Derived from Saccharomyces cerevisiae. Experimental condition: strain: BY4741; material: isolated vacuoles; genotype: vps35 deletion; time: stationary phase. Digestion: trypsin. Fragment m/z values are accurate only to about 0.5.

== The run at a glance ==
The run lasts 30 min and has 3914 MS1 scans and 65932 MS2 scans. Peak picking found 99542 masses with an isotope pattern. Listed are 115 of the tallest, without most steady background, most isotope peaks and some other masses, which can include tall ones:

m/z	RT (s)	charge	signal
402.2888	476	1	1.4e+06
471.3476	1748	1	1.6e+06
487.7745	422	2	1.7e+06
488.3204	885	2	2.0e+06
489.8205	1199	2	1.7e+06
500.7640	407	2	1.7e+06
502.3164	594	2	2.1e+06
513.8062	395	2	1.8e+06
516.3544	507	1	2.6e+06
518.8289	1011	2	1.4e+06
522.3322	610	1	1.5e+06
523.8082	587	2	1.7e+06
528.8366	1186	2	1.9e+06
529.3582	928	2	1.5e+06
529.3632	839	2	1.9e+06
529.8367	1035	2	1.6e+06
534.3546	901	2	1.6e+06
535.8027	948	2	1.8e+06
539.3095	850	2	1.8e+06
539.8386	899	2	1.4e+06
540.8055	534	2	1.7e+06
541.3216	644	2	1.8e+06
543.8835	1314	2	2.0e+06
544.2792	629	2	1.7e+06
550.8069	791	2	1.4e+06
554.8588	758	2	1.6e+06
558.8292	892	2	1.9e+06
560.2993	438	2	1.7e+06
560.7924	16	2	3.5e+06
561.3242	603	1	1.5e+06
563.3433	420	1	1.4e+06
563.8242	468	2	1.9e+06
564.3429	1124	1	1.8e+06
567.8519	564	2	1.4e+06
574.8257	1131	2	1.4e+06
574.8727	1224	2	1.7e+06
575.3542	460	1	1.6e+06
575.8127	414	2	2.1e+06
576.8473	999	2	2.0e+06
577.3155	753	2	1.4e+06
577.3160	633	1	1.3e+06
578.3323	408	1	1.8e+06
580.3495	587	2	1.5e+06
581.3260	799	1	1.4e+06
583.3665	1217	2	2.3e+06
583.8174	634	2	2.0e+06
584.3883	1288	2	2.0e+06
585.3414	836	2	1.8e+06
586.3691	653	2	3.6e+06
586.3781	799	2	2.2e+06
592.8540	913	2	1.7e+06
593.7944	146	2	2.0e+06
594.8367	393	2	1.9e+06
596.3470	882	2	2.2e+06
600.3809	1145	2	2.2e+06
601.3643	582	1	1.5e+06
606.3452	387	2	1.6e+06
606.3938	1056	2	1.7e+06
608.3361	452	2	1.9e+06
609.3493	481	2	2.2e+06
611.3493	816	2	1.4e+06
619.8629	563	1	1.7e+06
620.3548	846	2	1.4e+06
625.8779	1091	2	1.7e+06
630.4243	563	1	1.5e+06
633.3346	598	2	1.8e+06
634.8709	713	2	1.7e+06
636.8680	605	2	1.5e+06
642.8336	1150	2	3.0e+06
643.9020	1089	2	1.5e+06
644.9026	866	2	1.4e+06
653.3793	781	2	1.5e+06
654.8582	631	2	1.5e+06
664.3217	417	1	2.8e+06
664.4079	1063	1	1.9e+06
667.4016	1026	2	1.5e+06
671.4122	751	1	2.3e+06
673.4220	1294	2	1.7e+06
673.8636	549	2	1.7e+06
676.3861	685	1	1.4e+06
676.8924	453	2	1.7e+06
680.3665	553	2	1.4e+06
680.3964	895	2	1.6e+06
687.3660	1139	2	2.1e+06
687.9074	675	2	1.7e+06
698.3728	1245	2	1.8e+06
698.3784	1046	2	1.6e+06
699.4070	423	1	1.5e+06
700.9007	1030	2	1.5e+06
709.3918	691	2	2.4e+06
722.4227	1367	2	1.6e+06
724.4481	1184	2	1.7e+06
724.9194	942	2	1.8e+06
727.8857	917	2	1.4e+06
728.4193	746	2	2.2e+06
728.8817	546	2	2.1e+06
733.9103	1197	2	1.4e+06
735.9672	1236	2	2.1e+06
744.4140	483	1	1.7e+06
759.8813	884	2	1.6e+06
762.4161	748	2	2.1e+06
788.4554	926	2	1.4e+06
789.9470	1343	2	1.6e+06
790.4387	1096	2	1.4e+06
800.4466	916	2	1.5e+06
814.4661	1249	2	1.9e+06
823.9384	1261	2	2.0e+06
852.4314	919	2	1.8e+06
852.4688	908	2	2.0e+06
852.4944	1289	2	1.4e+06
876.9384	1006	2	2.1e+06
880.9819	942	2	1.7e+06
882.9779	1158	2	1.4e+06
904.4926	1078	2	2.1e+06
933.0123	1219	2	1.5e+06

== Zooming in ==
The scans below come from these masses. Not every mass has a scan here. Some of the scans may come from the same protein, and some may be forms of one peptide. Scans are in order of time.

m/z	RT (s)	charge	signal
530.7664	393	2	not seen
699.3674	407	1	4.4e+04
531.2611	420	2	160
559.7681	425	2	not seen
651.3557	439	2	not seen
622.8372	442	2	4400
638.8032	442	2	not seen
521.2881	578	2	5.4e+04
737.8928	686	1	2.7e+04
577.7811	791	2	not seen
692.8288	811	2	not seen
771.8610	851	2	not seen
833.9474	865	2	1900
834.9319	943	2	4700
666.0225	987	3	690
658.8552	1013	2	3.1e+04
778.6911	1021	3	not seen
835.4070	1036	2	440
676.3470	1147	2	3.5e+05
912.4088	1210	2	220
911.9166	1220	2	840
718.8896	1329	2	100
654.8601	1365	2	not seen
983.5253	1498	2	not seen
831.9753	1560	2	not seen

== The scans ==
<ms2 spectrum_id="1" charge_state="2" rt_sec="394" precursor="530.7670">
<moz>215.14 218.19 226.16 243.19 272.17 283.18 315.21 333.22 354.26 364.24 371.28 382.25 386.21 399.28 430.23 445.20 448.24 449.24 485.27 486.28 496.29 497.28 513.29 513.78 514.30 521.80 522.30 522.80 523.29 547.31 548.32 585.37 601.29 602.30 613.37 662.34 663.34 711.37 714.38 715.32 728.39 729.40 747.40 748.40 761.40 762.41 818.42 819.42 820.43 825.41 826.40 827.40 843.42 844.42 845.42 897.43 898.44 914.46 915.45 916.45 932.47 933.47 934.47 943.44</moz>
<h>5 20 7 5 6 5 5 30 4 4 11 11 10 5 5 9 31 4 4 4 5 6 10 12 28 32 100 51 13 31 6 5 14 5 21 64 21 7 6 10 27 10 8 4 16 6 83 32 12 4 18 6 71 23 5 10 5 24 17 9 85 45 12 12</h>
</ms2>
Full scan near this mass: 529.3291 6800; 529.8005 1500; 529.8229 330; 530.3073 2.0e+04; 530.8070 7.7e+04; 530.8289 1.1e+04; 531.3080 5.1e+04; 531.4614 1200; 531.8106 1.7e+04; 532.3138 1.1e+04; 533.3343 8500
Best hit: KNGVDVDDAK
Assignment confidence: 0.99
Source protein: Meiotic sister chromatid recombination protein 1 (MSC1, Q03104)
Peak assignments:
215.14  a2
218.19  y2
226.16  b2-17
243.19  b2
272.17  a3
283.18  b3-17
315.21  y3-18
333.22  y3
371.28  a4
382.25  b4-17
399.28  b4
430.23  y4-18
448.24  y4
449.24  y4 13C
496.29  b5-18
497.28  b5-17
514.30  b5
521.80  precursor-18^2+
547.31  y5
548.32  y5 13C
585.37  a6
613.37  b6
662.34  y6
663.34  y6 13C
711.37  b7-17
728.39  b7
729.40  b7 13C
761.40  y7
762.41  y7 13C
818.42  y8
819.42  y8 13C
825.41  b8-18
826.40  b8-17
827.40  b8-17 13C
843.42  b8
844.42  b8 13C
897.43  b9-17
898.44  b9-17 13C
914.46  b9
932.47  y9
933.47  y9 13C

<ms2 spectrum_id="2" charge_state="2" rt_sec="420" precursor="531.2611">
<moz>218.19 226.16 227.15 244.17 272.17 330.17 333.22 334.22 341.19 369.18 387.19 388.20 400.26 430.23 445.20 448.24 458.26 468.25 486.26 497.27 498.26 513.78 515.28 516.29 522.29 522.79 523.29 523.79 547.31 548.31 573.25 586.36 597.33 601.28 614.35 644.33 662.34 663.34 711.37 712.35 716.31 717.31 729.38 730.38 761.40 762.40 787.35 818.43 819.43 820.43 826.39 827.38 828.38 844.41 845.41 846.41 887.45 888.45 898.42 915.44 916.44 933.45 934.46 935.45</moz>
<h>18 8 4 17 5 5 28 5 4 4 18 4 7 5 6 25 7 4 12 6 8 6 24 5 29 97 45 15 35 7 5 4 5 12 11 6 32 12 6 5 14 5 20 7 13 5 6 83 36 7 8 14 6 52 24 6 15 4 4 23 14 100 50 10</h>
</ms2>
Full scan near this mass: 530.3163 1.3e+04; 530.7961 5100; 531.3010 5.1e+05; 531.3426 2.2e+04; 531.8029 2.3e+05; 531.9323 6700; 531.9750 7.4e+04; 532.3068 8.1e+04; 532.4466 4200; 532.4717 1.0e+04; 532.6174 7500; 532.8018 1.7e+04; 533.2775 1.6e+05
Relative to scan 1, this peptide measures about 0.99 Da heavier. Recurring here: scan 1's y2, y3, y4, y5, y6, y7 and y8.
Best hit: KN[Deamidated]GVDVDDAK
Assignment confidence: 0.90
Source protein: Meiotic sister chromatid recombination protein 1 (MSC1, Q03104)
Peak assignments:
218.19  y2
226.16  b2-18
244.17  b2
333.22  y3
400.26  b4
430.23  y4-18
448.24  y4
497.27  b5-18
498.26  b5-17
515.28  b5
516.29  b5 13C
522.29  precursor-18^2+
547.31  y5
548.31  y5 13C
586.36  a6
597.33  b6-17
614.35  b6
644.33  y6-18
662.34  y6
663.34  y6 13C
711.37  b7-18
729.38  b7
730.38  b7 13C
761.40  y7
762.40  y7 13C
818.43  y8
819.43  y8 13C
826.39  b8-18
827.38  b8-17
828.38  b8-17 13C
844.41  b8
845.41  b8 13C
887.45  a9
898.42  b9-17
915.44  b9
933.45  y9
934.46  y9 13C

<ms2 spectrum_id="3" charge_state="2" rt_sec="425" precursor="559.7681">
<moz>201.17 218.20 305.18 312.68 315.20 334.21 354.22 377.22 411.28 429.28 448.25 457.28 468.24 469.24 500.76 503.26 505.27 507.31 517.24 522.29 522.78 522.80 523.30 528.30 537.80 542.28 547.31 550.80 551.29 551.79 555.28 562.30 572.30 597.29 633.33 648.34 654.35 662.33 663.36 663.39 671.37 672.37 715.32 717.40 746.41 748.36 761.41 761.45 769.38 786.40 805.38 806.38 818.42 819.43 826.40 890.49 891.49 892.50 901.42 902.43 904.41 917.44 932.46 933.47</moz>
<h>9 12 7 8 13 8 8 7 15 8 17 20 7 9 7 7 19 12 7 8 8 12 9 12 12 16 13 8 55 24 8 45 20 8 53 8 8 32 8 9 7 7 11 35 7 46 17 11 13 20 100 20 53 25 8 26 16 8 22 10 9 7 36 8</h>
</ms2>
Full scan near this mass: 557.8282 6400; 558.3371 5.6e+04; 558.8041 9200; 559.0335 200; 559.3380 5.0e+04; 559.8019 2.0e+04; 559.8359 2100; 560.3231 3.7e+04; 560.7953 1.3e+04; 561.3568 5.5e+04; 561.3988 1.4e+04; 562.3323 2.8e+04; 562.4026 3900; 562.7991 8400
Against scan 1, this peptide measures about 58.00 Da heavier. Recurring here: that scan's y2, y4, y5, y6, y7, y8 and y9. Shifted by that mass: scan 1's b4 to 457.28, b5 to 572.30, b6 to 671.37, b7 to 786.40, b8 to 901.42.
Best hit: K[Carboxymethyl]NGVDVDDAK
Assignment confidence: 0.75
Runners-up: anything else, probability 0.25
Source protein: Meiotic sister chromatid recombination protein 1 (MSC1, Q03104), if the peptide is right
Peak assignments:
201.17  y2-17
218.20  y2
315.20  y3-18
429.28  a4
448.25  y4
457.28  b4
547.31  y5
550.80  precursor-18^2+
555.28  b5-17
572.30  b5
654.35  b6-17
662.33  y6
663.36  y6 13C
671.37  b6
761.41  y7
769.38  b7-17
786.40  b7
818.42  y8
819.43  y8 13C
901.42  b8
902.43  b8 13C
932.46  y9
933.47  y9 13C

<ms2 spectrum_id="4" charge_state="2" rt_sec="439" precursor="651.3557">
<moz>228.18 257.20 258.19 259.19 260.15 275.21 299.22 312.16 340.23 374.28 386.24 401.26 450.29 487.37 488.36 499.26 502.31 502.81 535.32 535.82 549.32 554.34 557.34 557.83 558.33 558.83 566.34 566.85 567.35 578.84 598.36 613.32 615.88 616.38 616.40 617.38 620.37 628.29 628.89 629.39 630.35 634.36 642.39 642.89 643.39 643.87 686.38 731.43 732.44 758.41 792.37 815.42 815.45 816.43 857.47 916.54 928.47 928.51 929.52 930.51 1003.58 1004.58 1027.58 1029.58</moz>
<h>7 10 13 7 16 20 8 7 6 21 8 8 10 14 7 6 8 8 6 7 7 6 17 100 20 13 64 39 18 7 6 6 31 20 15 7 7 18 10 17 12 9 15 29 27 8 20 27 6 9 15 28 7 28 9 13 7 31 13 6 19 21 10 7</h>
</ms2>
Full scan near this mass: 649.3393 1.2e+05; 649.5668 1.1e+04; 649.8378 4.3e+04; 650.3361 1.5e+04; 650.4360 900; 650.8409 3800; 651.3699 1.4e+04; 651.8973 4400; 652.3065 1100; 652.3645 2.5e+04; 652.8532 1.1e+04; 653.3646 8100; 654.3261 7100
Best hit: AVQSK[Carbamidomethyl]DELVQK
Assignment confidence: 0.75
Runners-up: anything else, probability 0.25
Source protein: Meiotic sister chromatid recombination protein 1 (MSC1, Q03104), if the peptide is right
Peak assignments:
257.20  y2-18
258.19  y2-17
275.21  y2
299.22  b3
374.28  y3
386.24  b4
487.37  y4
502.31  y8^2+
554.34  b5-17
566.34  y9^2+
598.36  y5-18
615.88  y10^2+
616.38  y5
642.39  precursor-18^2+
686.38  b6
731.43  y6
732.44  y6 13C
815.42  b7
916.54  y7
928.51  b8
929.52  b8 13C
1003.58  y8
1027.58  b9

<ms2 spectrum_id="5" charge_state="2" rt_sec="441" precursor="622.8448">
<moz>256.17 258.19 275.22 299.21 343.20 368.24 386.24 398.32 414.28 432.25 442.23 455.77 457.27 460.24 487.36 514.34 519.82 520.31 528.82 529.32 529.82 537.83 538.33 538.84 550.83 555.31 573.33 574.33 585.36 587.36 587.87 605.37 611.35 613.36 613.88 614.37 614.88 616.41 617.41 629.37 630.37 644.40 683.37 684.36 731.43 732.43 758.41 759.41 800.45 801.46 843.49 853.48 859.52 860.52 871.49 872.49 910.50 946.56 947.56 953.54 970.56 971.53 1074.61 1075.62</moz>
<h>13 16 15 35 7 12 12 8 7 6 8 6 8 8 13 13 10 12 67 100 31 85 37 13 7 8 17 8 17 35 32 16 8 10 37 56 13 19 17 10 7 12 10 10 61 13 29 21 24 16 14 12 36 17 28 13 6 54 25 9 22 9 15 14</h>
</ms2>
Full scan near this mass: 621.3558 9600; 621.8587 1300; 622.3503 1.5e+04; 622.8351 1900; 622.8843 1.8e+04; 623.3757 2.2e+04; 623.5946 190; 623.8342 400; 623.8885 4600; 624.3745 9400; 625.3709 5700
Best hit: AVQSKDELVQK
Assignment confidence: 0.99
Source protein: Meiotic sister chromatid recombination protein 1 (MSC1, Q03104)
Peak assignments:
258.19  y2-17
275.22  y2
299.21  b3
368.24  b4-18
386.24  b4
487.36  y4
514.34  b5
537.83  y9^2+
587.36  y10^2+
611.35  b6-18
613.88  precursor-18^2+
616.41  y5
629.37  b6
731.43  y6
732.43  y6 13C
758.41  b7
843.49  a8
853.48  b8-18
859.52  y7
860.52  y7 13C
871.49  b8
872.49  b8 13C
946.56  y8
947.56  y8 13C
953.54  b9-17
970.56  b9
971.53  b9 13C
1074.61  y9

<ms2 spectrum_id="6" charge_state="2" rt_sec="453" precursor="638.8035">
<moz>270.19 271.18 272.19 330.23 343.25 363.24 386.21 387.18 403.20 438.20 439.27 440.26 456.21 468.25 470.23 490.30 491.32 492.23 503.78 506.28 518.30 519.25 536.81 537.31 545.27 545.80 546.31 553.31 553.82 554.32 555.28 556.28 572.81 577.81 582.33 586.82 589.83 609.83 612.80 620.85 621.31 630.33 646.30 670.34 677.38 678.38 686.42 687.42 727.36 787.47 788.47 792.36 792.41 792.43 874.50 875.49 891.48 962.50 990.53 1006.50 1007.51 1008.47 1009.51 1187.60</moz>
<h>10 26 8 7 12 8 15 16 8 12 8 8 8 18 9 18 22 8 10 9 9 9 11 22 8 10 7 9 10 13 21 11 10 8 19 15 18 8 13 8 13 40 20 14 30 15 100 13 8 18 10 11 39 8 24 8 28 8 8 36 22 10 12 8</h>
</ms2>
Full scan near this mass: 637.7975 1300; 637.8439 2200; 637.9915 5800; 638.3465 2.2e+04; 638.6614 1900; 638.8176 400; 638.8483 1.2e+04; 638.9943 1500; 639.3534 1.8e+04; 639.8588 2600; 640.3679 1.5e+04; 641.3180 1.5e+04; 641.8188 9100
Best hit: not identified

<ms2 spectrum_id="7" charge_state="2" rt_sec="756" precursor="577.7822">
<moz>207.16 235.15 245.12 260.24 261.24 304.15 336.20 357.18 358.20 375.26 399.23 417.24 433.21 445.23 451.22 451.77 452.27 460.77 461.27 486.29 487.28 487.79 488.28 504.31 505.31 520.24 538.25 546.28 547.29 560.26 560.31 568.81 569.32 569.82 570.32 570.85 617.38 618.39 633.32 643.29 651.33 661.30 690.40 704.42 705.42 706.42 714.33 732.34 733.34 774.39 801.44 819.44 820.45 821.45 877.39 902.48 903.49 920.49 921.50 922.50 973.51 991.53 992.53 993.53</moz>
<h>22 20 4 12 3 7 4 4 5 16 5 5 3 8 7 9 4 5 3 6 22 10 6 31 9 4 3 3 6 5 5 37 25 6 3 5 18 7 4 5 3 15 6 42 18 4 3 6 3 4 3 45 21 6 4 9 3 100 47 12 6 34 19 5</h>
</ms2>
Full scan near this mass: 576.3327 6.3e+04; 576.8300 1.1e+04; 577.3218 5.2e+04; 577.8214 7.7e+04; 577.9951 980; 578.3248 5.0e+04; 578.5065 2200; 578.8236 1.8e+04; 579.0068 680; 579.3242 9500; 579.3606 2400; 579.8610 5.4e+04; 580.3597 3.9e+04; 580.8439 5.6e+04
Best hit: YATDSIEDLK
Assignment confidence: 0.99
Source protein: Meiotic sister chromatid recombination protein 1 (MSC1, Q03104)
Peak assignments:
207.16  a2
235.15  b2
260.24  y2
336.20  b3
357.18  y3-18
358.20  y3-17
375.26  y3
433.21  b4-18
451.22  b4
451.77  y8-18^2+
460.77  y8^2+
486.29  y4-18
487.28  y4-17 or y9-18^2+
504.31  y4
505.31  y4 13C
520.24  b5-18
538.25  b5
568.81  precursor-18^2+
617.38  y5
618.39  y5 13C
633.32  b6-18
651.33  b6
704.42  y6
705.42  y6 13C
801.44  y7-18
819.44  y7
820.45  y7 13C
877.39  b8-18
902.48  y8-18
920.49  y8
921.50  y8 13C
973.51  y9-18
991.53  y9
992.53  y9 13C

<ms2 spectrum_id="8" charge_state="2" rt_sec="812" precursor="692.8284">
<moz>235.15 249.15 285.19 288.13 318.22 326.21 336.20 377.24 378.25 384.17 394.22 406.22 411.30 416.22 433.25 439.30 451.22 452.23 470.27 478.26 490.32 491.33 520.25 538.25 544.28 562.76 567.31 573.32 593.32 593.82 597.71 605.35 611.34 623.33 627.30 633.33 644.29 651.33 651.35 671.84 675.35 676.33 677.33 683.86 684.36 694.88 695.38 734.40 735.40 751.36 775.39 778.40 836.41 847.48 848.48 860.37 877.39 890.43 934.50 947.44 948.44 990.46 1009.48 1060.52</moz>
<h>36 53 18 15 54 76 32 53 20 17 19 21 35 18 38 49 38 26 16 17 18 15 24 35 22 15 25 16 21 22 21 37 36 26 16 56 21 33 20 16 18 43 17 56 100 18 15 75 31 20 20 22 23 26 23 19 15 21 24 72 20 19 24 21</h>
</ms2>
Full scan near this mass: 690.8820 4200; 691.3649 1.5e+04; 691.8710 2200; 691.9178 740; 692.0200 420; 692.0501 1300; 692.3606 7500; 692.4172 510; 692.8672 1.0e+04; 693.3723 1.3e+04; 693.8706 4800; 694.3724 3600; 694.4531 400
Against scan 7, this peptide measures about 230.09 Da heavier. The peaks in common include scan 7's b2, b3, b4, b5 and b6. Moved by the same mass: scan 7's y2 to 490.32 (y4 here), y3 to 605.35 (y5 here), y4 to 734.40 (y6 here), y5 to 847.48 (y7 here), y6 to 934.50 (y8 here).
Best hit: YATDSIEDLKTE
Assignment confidence: 0.99
Source protein: Meiotic sister chromatid recombination protein 1 (MSC1, Q03104)
Peak assignments:
235.15  b2
249.15  y2
318.22  b3-18
336.20  b3
377.24  y3
433.25  b4-18
451.22  b4
490.32  y4
520.25  b5-18
538.25  b5
605.35  y5
611.34  y11^2+
623.33  a6
633.33  b6-18
651.33  b6
683.86  precursor-18^2+
734.40  y6
735.40  y6 13C
847.48  y7
877.39  b8-18
934.50  y8
990.46  b9-18

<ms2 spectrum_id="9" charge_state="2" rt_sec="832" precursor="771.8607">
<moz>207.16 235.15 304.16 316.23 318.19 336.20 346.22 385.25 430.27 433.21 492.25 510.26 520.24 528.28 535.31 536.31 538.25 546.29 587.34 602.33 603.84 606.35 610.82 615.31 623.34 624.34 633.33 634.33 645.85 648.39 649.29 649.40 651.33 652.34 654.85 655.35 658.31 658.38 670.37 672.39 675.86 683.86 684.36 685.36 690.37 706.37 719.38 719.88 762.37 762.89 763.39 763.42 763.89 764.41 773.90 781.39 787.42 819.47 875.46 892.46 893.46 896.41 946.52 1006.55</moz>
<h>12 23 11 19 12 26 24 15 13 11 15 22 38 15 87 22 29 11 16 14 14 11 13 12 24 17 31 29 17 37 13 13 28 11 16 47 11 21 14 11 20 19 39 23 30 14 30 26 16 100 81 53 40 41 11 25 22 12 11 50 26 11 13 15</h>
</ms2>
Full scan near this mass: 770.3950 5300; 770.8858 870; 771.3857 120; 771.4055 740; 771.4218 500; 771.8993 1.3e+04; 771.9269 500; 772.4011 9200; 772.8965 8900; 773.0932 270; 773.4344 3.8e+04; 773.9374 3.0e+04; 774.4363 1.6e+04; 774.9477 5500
Relative to scan 8, the neutral mass is about 158.06 Da heavier. The peaks in common include that scan's b2, b3, b5 and b6. Shifted by that mass, divided by the ion's charge: that scan's y3 to 535.31 (y5 here), y4 to 648.39 (y6 here), y5 to 763.39 (y7 here), y6 to 892.46 (y8 here), y11^2+ to 690.37 (y13^2+ here).
Best hit: YATDSIEDLKTEAS
Assignment confidence: 0.99
Source protein: Meiotic sister chromatid recombination protein 1 (MSC1, Q03104)
Peak assignments:
207.16  a2
235.15  b2
318.19  b3-18
336.20  b3
433.21  b4-18
510.26  a5
520.24  b5-18
535.31  y5
536.31  y5 13C
538.25  b5
623.34  a6
633.33  b6-18
648.39  y6
649.29  y6 13C
651.33  b6
652.34  b6 13C
654.85  y12^2+
690.37  y13^2+
719.38  b13^2+
762.37  b7-18
762.89  precursor-18^2+
763.39  y7
875.46  y8-17
892.46  y8
893.46  y8 13C

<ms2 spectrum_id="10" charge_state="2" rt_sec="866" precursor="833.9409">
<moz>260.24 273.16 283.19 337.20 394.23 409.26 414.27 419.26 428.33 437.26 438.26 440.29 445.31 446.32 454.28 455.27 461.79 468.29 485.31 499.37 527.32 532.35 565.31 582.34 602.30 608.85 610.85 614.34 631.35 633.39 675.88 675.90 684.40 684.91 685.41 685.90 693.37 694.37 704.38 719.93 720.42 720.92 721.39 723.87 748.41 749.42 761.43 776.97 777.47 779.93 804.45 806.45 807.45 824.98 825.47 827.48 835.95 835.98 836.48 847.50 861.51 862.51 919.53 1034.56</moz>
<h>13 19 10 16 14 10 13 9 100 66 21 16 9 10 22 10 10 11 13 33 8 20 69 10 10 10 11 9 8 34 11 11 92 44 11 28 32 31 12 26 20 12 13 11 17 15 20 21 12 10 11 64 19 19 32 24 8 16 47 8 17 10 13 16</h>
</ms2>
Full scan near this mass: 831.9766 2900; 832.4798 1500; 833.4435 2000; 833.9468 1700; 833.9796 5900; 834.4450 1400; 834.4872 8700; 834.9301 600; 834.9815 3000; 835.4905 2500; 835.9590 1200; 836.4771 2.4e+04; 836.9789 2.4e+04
Best hit: DLAHQQILDTSGQIK
Assignment confidence: 0.99
Source protein: Meiotic sister chromatid recombination protein 1 (MSC1, Q03104)
Peak assignments:
260.24  y2
409.26  a4
419.26  b4-18
428.33  y4-17
437.26  b4
438.26  b4 13C
445.31  y4
532.35  y5
565.31  b5
633.39  y6
684.40  y12^2+
693.37  b6
719.93  y13^2+
748.41  y7
806.45  b7
807.45  b7 13C
824.98  precursor-18^2+
861.51  y8
862.51  y8 13C
919.53  b8
1034.56  b9

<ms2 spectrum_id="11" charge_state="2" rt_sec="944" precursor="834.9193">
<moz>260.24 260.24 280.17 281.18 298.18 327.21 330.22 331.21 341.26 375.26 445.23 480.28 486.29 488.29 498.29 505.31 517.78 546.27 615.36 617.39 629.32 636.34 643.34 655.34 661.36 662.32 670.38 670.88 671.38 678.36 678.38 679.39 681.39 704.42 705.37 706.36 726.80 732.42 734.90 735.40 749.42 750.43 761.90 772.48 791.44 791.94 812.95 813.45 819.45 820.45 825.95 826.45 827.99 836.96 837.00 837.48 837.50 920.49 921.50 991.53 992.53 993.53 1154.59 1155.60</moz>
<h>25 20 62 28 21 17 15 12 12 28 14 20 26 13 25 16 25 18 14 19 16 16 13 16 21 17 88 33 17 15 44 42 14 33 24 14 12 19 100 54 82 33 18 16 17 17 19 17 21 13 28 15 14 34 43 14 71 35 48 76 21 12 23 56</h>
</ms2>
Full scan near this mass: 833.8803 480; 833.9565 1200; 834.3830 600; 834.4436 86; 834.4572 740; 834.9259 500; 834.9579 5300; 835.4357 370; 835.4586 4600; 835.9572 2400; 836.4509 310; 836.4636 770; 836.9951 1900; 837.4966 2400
Against scan 7, this peptide measures about 514.27 Da heavier. Recurring here: scan 7's y2, y3, y5, y6, y7, y8 and y9. Shifted by that mass: that scan's b2 to 749.42 (b6 here).
Best hit: SLEK[Carbamidomethyl]YATDSIEDLK
Assignment confidence: 0.90
Source protein: Meiotic sister chromatid recombination protein 1 (MSC1, Q03104)
Peak assignments:
260.24  y2
330.22  b3
375.26  y3
486.29  y4-18
498.29  b4-17
617.39  y5
661.36  b5-17
670.38  y11^2+
678.38  b5
704.42  y6
732.42  b6-17
734.90  y12^2+
749.42  b6
750.43  b6 13C
791.44  y13^2+
819.45  y7
820.45  y7 13C
825.95  precursor-18^2+
920.49  y8
991.53  y9
992.53  y9 13C
1154.59  y10

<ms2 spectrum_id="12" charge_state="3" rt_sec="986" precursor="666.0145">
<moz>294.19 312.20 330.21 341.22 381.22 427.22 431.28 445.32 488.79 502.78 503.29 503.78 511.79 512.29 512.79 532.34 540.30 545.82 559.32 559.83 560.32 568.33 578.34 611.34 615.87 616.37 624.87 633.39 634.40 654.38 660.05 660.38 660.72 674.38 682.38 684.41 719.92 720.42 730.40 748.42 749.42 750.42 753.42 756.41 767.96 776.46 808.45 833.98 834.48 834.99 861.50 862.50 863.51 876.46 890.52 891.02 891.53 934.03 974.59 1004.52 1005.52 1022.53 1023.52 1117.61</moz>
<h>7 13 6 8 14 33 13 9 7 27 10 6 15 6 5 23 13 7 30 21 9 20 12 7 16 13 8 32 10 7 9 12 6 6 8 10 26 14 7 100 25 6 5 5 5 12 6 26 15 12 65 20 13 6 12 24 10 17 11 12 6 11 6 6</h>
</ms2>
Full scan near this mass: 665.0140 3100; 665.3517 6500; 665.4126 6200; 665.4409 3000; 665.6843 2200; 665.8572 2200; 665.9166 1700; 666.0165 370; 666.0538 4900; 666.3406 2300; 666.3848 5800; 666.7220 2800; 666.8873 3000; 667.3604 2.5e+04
Relative to scan 10, this peptide measures about 329.15 Da heavier. Shared peaks include that scan's y5, y6, y7, y8, y12^2+ and y13^2+. Shifted by that mass: scan 10's b6 to 1022.53 (b9 here).
Best hit: ESLDLAHQQILDTSGQIK
Assignment confidence: 0.99
Source protein: Meiotic sister chromatid recombination protein 1 (MSC1, Q03104)
Peak assignments:
312.20  b3-18
330.21  b3
427.22  y4-18 or b4-18
431.28  y8^2+
445.32  y4 or b4
502.78  b9-18^2+
511.79  b9^2+
532.34  y5
540.30  b5-18
559.32  b10-18^2+
568.33  b10^2+
611.34  b6-18
615.87  y11^2+ or b11-18^2+
624.87  b11^2+
633.39  y6
634.40  y6 13C
660.38  precursor-18^3+
682.38  b12^2+
684.41  y12^2+
719.92  y13^2+
730.40  y7-18
748.42  y7
749.42  y7 13C
776.46  y14^2+ or b14^2+
833.98  y15^2+
861.50  y8
862.50  y8 13C
876.46  b8-18
890.52  y16^2+
934.03  y17^2+
974.59  y9
1004.52  b9-18
1022.53  b9
1023.52  b9 13C
1117.61  b10-18

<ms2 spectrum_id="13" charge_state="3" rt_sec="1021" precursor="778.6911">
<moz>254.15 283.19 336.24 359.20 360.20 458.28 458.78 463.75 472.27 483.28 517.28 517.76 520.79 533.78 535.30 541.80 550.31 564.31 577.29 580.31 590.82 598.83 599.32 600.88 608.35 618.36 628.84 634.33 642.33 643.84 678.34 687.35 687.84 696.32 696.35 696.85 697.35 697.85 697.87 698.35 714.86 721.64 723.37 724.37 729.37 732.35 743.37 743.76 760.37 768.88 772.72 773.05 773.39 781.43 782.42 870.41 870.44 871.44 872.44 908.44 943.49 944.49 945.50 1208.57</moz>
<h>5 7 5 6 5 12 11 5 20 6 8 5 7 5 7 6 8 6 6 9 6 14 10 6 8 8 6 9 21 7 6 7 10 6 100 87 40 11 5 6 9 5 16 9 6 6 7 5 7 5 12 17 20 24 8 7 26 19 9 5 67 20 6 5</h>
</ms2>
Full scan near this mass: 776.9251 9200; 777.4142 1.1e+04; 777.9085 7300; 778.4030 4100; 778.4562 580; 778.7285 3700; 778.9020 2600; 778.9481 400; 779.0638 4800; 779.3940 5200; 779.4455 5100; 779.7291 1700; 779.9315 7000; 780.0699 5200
Best hit: SLK[Carbamidomethyl]SSGYYPSSSYFDSWSTK
Assignment confidence: 0.35
Runners-up: anything else, probability 0.65
Source protein: Meiotic sister chromatid recombination protein 1 (MSC1, Q03104), if the peptide is right
Peak assignments:
472.27  b8^2+
517.28  y8^2+
520.79  b9^2+
564.31  b10^2+
598.83  b11-18^2+
608.35  y5
642.33  b12-18^2+
696.35  y12^2+
723.37  y6
724.37  y6 13C
773.05  precursor-18^3+
870.44  y7
871.44  y7 13C
943.49  b8
944.49  b8 13C

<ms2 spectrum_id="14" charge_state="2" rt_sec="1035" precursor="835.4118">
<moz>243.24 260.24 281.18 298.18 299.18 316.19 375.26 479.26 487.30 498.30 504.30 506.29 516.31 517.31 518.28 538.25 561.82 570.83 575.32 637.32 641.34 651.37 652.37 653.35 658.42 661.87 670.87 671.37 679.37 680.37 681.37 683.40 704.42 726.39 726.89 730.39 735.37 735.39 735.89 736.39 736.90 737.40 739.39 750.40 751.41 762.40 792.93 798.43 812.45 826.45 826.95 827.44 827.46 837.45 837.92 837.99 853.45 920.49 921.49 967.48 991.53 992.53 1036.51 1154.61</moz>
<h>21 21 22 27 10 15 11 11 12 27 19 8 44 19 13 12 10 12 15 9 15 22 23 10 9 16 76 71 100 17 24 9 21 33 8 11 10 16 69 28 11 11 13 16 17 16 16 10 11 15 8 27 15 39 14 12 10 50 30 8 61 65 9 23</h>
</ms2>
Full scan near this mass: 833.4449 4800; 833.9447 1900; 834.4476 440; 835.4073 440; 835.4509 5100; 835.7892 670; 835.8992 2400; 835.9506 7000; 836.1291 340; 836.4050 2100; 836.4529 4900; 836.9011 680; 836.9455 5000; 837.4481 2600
Against scan 11, the neutral mass is about 0.98 Da heavier. Recurring here: scan 11's y2, y3, y6, y8, y9, y10, y11^2+ and y12^2+.
Best hit: SLEK[Carboxymethyl]YATDSIEDLK
Assignment confidence: 0.75
Runners-up: anything else, probability 0.25
Source protein: Meiotic sister chromatid recombination protein 1 (MSC1, Q03104), if the peptide is right
Peak assignments:
243.24  y2-17
260.24  y2
375.26  y3
487.30  y4-17 or y9-18^2+
498.30  b4-18
504.30  y4
516.31  b4
517.31  b4 13C
651.37  a5
670.87  y11^2+
679.37  b5
680.37  b5 13C
704.42  y6
726.39  y12-18^2+
735.39  y12^2+
750.40  b6
826.45  precursor-18^2+
920.49  y8
921.49  y8 13C
991.53  y9
1036.51  b9-17
1154.61  y10

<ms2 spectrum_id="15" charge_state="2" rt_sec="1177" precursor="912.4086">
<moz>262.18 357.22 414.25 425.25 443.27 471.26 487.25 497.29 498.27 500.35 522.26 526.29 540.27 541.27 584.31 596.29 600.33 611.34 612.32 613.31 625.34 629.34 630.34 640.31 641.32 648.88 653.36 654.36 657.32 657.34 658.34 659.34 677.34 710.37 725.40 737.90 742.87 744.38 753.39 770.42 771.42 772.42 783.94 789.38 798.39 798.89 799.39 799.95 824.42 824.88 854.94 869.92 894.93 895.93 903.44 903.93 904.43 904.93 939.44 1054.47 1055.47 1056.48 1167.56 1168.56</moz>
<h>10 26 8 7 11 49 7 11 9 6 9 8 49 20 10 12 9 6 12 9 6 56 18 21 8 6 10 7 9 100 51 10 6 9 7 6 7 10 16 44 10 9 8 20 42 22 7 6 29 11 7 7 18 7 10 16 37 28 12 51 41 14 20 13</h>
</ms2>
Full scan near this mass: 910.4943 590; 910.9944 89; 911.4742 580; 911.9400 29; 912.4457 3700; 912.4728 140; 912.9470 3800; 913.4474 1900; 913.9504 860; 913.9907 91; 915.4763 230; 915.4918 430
Best hit: DLQNWLN[Deamidated]DNGIDYDK
Assignment confidence: 0.95
Source protein: Meiotic sister chromatid recombination protein 1 (MSC1, Q03104)
Peak assignments:
262.18  y2
357.22  b3
425.25  y3
443.27  a4
471.26  b4
522.26  y4-18
540.27  y4
541.27  y4 13C
584.31  y10^2+
629.34  a5
640.31  b5-17
641.32  b5-17 13C
653.36  y5
657.34  b5
658.34  b5 13C
677.34  y11^2+
710.37  y6
725.40  y12-18^2+
753.39  b6-17
770.42  b6
771.42  b6 13C
798.39  y13^2+
824.42  y7
854.94  y14^2+
903.44  precursor-18^2+
939.44  y8
1054.47  y9
1055.47  y9 13C
1167.56  y10
1168.56  y10 13C

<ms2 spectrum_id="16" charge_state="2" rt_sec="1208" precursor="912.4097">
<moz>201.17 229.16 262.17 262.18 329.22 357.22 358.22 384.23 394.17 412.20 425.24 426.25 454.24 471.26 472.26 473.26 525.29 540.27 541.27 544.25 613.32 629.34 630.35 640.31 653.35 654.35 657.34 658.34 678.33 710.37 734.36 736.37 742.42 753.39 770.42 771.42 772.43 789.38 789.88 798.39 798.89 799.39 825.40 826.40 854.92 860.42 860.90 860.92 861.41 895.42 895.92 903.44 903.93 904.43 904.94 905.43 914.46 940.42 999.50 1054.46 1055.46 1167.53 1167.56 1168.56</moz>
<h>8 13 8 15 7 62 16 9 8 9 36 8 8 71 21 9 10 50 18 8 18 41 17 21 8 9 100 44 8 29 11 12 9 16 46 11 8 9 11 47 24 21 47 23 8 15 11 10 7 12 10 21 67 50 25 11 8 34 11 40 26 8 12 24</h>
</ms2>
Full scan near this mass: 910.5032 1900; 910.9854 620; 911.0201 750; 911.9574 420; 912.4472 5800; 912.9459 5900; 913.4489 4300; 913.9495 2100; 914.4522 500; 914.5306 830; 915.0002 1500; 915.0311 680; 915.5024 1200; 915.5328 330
Same precursor as scan 15. A modification may sit on another residue here, which would move the fragments between the two sites. The peaks in common include scan 15's y3, y4, y5, y6, y9, y10, y13^2+ and y14^2+.
Best hit: DLQNWLNDN[Deamidated]GIDYDK
Assignment confidence: 0.99
Source protein: Meiotic sister chromatid recombination protein 1 (MSC1, Q03104)
Peak assignments:
201.17  a2
229.16  b2
262.18  y2
329.22  a3
357.22  b3
358.22  b3 13C
425.24  y3
426.25  y3 13C
454.24  b4-17
471.26  b4
472.26  b4 13C
540.27  y4
541.27  y4 13C
629.34  a5
640.31  b5-17
653.35  y5
657.34  b5
658.34  b5 13C
710.37  y6
734.36  y12^2+
742.42  a6
753.39  b6-17
770.42  b6
771.42  b6 13C
798.39  y13^2+
825.40  y7
826.40  y7 13C
854.92  y14^2+
903.44  precursor-18^2+
940.42  y8
999.50  b8
1054.46  y9
1055.46  y9 13C
1167.56  y10

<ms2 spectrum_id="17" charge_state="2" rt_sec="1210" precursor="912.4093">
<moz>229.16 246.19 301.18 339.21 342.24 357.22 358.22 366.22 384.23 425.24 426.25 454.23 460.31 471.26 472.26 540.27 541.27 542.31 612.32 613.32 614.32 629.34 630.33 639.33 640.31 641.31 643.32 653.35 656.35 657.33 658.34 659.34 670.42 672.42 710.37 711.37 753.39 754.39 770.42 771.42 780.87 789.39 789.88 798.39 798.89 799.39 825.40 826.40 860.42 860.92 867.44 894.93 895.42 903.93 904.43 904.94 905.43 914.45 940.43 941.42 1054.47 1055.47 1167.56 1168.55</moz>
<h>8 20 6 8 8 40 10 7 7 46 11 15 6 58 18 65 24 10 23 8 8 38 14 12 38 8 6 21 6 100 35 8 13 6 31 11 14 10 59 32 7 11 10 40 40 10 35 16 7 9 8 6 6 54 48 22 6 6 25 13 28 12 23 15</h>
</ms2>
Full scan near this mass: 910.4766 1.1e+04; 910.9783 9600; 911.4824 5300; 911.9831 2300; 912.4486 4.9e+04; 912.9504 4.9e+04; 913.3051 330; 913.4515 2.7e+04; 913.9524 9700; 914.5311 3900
The same precursor as scan 16 and at about the same time. Recurring here: scan 16's y4, y5, y6, y7, y8, y9, y10 and y13^2+.
Best hit: DLQNWLNDN[Deamidated]GIDYDK
Assignment confidence: 0.98
Source protein: Meiotic sister chromatid recombination protein 1 (MSC1, Q03104)
Peak assignments:
229.16  b2
339.21  b3-18
357.22  b3
358.22  b3 13C
425.24  y3
426.25  y3 13C
454.23  b4-17
471.26  b4
472.26  b4 13C
540.27  y4
541.27  y4 13C
629.34  a5
639.33  b5-18
640.31  b5-17
641.31  b5-17 13C
653.35  y5
657.33  b5
658.34  b5 13C
710.37  y6
711.37  y6 13C
753.39  b6-17
770.42  b6
771.42  b6 13C
789.39  y13-18^2+
798.39  y13^2+
825.40  y7
826.40  y7 13C
867.44  b7-17
940.43  y8
941.42  y8 13C
1054.47  y9
1055.47  y9 13C
1167.56  y10
1168.55  y10 13C

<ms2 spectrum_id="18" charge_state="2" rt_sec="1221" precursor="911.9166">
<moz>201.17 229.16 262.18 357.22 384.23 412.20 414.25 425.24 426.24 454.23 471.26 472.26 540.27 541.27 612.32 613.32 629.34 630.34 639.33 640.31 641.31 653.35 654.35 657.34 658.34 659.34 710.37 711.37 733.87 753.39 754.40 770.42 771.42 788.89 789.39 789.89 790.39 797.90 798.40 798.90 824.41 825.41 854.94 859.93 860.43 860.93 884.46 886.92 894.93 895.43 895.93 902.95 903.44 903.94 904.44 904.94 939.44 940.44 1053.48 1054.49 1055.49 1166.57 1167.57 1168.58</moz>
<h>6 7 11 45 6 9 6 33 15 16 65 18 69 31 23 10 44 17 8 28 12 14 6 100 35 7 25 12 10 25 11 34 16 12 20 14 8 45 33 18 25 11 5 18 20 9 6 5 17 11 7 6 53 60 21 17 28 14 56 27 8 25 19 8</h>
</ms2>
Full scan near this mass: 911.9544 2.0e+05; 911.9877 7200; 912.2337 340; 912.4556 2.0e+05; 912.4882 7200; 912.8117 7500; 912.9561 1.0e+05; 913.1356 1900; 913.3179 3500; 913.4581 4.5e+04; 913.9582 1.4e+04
Compared with scan 15, the neutral mass is about 0.98 Da lighter. The peaks in common include scan 15's y2, y3, y4, y5, y6, y7, y8 and y13^2+.
Best hit: DLQNWLNDNGIDYDK
Assignment confidence: 0.99
Source protein: Meiotic sister chromatid recombination protein 1 (MSC1, Q03104)
Peak assignments:
201.17  a2
229.16  b2
262.18  y2
357.22  b3
425.24  y3
454.23  b4-17
471.26  b4
472.26  b4 13C
540.27  y4
541.27  y4 13C
629.34  a5
639.33  b5-18
640.31  b5-17
641.31  b5-17 13C
653.35  y5
654.35  y5 13C
657.34  b5
658.34  b5 13C
710.37  y6
711.37  y6 13C
733.87  y12^2+
753.39  b6-17
754.40  b6-17 13C
770.42  b6
771.42  b6 13C
797.90  y13^2+
824.41  y7
825.41  y7 13C
884.46  b7
902.95  precursor-18^2+
939.44  y8
940.44  y8 13C
1053.48  y9
1054.49  y9 13C
1166.57  y10
1167.57  y10 13C

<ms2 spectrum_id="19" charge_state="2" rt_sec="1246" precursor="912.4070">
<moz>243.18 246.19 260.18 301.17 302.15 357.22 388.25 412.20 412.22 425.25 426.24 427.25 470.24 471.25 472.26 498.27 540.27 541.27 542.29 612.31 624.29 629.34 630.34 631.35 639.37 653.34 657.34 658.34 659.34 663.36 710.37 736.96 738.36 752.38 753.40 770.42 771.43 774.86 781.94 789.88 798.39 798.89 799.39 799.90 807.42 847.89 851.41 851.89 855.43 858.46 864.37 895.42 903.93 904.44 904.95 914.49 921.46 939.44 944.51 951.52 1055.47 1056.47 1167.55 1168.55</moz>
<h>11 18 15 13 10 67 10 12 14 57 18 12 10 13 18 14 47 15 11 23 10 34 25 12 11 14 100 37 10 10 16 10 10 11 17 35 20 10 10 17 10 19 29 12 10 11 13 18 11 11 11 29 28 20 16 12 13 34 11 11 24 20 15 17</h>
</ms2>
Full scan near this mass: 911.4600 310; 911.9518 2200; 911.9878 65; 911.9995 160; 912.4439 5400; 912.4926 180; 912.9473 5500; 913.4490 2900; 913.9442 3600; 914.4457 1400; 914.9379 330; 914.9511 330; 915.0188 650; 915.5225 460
Same precursor as scan 15. Recurring here: scan 15's b6, y3, y4, y5, y6, y8, y10 and y13^2+.
Best hit: DLQNWLN[Deamidated]DNGIDYDK
Assignment confidence: 0.85
Runners-up: DLQNWLNDN[Deamidated]GIDYDK, probability 0.15
Source protein: Meiotic sister chromatid recombination protein 1 (MSC1, Q03104)
Peak assignments (best match):
357.22  b3
425.25  y3
426.24  y3 13C
470.24  y8^2+
471.25  b4
540.27  y4
541.27  y4 13C
629.34  a5
639.37  b5-18
653.34  y5
657.34  b5
658.34  b5 13C
710.37  y6
752.38  b6-18
753.40  b6-17
770.42  b6
771.43  b6 13C
798.39  y13^2+
807.42  y7-17
921.46  y8-18
939.44  y8
1167.55  y10

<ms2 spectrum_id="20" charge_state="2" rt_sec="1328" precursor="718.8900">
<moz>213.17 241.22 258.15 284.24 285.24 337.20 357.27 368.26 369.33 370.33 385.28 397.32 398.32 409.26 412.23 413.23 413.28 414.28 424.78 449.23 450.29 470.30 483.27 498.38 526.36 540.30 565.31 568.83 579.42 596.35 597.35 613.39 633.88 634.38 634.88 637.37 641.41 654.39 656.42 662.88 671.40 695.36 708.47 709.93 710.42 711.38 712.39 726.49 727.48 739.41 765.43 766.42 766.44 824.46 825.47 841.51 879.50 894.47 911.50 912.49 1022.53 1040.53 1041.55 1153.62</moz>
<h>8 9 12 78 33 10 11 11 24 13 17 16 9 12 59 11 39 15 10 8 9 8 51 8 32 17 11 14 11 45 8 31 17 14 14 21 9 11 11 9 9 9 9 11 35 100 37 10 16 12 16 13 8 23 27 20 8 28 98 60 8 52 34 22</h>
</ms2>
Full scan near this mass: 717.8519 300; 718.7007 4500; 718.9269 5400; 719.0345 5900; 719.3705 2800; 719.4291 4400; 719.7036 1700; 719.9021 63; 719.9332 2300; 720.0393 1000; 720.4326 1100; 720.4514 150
Best hit: LGLLESLDLAHQQ
Assignment confidence: 0.99
Source protein: Meiotic sister chromatid recombination protein 1 (MSC1, Q03104)
Peak assignments:
258.15  y2-17
284.24  b3
369.33  a4
397.32  b4
412.23  y3
413.23  y3 13C
483.27  y4
498.38  a5
526.36  b5
596.35  y5
597.35  y5 13C
613.39  b6
633.88  y11^2+
708.47  b7-18
709.93  precursor-18^2+
711.38  y6
712.39  y6 13C
726.49  b7
824.46  y7
841.51  b8
894.47  y8-17
911.50  y8
912.49  y8 13C
1022.53  y9-18
1040.53  y9
1041.55  y9 13C
1153.62  y10

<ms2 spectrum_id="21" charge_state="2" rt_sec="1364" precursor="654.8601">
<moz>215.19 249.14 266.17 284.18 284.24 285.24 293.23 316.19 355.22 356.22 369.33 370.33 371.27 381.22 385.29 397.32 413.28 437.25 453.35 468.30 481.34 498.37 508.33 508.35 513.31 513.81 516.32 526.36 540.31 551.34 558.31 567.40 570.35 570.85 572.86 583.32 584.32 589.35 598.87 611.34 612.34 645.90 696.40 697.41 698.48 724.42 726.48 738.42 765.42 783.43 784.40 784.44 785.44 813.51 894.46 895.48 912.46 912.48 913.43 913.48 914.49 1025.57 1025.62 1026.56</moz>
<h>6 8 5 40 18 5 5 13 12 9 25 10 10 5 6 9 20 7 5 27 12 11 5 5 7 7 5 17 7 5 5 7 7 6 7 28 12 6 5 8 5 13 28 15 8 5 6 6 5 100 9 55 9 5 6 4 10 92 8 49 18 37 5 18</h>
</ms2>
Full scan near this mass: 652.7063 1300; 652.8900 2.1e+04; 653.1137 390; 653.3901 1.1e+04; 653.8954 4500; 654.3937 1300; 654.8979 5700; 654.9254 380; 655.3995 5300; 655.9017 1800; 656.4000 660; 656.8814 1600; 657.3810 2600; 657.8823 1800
Relative to scan 20, the neutral mass is about 128.06 Da lighter. Recurring here: scan 20's b4, b5 and b7. Moved by the same mass: scan 20's y3 to 284.18 (y2 here), y4 to 355.22 (y3 here), y5 to 468.30 (y4 here), y6 to 583.32 (y5 here), y7 to 696.40 (y6 here).
Best hit: LGLLESLDLAHQ
Assignment confidence: 0.99
Source protein: Meiotic sister chromatid recombination protein 1 (MSC1, Q03104)
Peak assignments:
284.18  y2
355.22  y3
369.33  a4
397.32  b4
468.30  y4
498.37  a5
508.35  b5-18
513.31  y9^2+
526.36  b5
583.32  y5
584.32  y5 13C
645.90  precursor-18^2+
696.40  y6
697.41  y6 13C
726.48  b7
765.42  y7-18
783.43  y7
784.40  y7 13C
813.51  a8
894.46  y8-18
912.48  y8
913.43  y8 13C
1025.57  y9

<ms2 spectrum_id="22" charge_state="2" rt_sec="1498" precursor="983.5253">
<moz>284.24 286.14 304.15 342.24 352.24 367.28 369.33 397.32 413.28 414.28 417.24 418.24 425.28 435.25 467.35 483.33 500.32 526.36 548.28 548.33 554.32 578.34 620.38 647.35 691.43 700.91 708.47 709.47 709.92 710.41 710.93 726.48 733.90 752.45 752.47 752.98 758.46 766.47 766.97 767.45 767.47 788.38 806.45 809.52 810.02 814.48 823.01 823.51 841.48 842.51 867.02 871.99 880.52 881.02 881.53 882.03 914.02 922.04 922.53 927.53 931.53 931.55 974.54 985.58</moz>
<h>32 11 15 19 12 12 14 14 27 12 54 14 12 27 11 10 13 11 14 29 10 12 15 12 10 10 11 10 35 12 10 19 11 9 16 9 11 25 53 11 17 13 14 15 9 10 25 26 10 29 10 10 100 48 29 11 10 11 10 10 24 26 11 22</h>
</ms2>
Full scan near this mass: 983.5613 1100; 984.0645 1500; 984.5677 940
Compared with scan 20, the neutral mass is about 529.27 Da heavier. Shared peaks include scan 20's b3, b4, b5, b7 and b8.
Best hit: LGLLESLDLAHQQILDTS
Assignment confidence: 0.99
Source protein: Meiotic sister chromatid recombination protein 1 (MSC1, Q03104)
Peak assignments:
284.24  b3
304.15  y3-18
369.33  a4
397.32  b4
417.24  y4-18
418.24  y4-18 13C
435.25  y4
526.36  b5
548.33  y5
708.47  b7-18
709.92  b13^2+
726.48  b7
823.51  b8-18
841.48  b8
880.52  b16^2+
974.54  precursor-18^2+

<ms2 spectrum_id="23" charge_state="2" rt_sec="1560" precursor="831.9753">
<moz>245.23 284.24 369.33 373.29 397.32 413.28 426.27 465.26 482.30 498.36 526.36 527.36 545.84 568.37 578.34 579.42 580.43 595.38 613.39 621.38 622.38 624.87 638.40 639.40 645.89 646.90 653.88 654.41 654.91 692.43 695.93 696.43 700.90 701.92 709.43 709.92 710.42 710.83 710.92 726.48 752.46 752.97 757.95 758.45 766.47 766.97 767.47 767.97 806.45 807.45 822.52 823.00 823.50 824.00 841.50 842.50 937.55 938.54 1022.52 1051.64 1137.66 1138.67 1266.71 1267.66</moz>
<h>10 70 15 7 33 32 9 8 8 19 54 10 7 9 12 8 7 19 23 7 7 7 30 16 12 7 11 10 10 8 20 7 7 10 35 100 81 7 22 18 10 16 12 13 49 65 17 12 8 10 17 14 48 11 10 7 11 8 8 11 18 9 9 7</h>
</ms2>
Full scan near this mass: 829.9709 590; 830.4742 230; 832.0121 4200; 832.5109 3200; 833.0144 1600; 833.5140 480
Against scan 20, this peptide measures about 226.17 Da heavier. Shared peaks include that scan's b3, b4, b5, b6, b7 and b8. Shifted by that mass: that scan's y3 to 638.40 (y5 here), y4 to 709.43 (y6 here), y5 to 822.52 (y7 here), y6 to 937.55 (y8 here), y8 to 1137.66 (y10 here).
Best hit: LGLLESLDLAHQQIL
Assignment confidence: 0.99
Source protein: Meiotic sister chromatid recombination protein 1 (MSC1, Q03104)
Peak assignments:
245.23  y2
284.24  b3
369.33  a4
373.29  y3
397.32  b4
498.36  a5
526.36  b5
527.36  b5 13C
595.38  b6-18
613.39  b6
621.38  y5-17
624.87  y11-18^2+
638.40  y5
639.40  y5 13C
645.89  b12^2+
692.43  y6-17
709.43  y6
709.92  b13^2+
726.48  b7
766.47  b14^2+ or y14-18^2+
822.52  y7
823.00  precursor-18^2+
841.50  b8
842.50  b8 13C
937.55  y8
938.54  y8 13C
1137.66  y10
1138.67  y10 13C
1266.71  y11
1267.66  y11 13C

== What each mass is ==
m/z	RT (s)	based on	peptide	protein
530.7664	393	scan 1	KNGVDVDDAK	MSC1
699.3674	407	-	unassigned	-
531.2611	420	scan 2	KN[Deamidated]GVDVDDAK	MSC1
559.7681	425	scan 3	K[Carboxymethyl]NGVDVDDAK (uncertain)	MSC1, if the peptide is right
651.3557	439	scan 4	AVQSK[Carbamidomethyl]DELVQK (uncertain)	MSC1, if the peptide is right
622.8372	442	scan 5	AVQSKDELVQK	MSC1
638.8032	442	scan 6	unassigned	-
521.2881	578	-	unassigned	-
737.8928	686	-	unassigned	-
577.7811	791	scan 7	YATDSIEDLK	MSC1
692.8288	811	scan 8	YATDSIEDLKTE	MSC1
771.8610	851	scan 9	YATDSIEDLKTEAS	MSC1
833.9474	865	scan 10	DLAHQQILDTSGQIK	MSC1
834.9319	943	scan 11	SLEK[Carbamidomethyl]YATDSIEDLK	MSC1
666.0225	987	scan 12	ESLDLAHQQILDTSGQIK	MSC1
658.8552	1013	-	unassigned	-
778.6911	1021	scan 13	SLK[Carbamidomethyl]SSGYYPSSSYFDSWSTK (only a guess)	MSC1, if the peptide is right
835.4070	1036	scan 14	SLEK[Carboxymethyl]YATDSIEDLK (uncertain)	MSC1, if the peptide is right
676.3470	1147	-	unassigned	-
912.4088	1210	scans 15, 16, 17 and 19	DLQNWLNDN[Deamidated]GIDYDK	MSC1
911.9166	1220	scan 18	DLQNWLNDNGIDYDK	MSC1
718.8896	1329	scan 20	LGLLESLDLAHQQ	MSC1
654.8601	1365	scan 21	LGLLESLDLAHQ	MSC1
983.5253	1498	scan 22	LGLLESLDLAHQQILDTS	MSC1
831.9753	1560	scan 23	LGLLESLDLAHQQIL	MSC1

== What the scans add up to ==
- Scans 1, 2, 5, 7, 8, 9, 10, 11, 12, 15, 16, 17, 18, 19, 20, 21, 22 and 23: 13 peptides of Meiotic sister chromatid recombination protein 1 (MSC1, Q03104). These scans cover residues 46-63, 123-132, 172-197 and 214-235 of its 513 residues. Scans 3, 4, 13 and 14 may belong here too.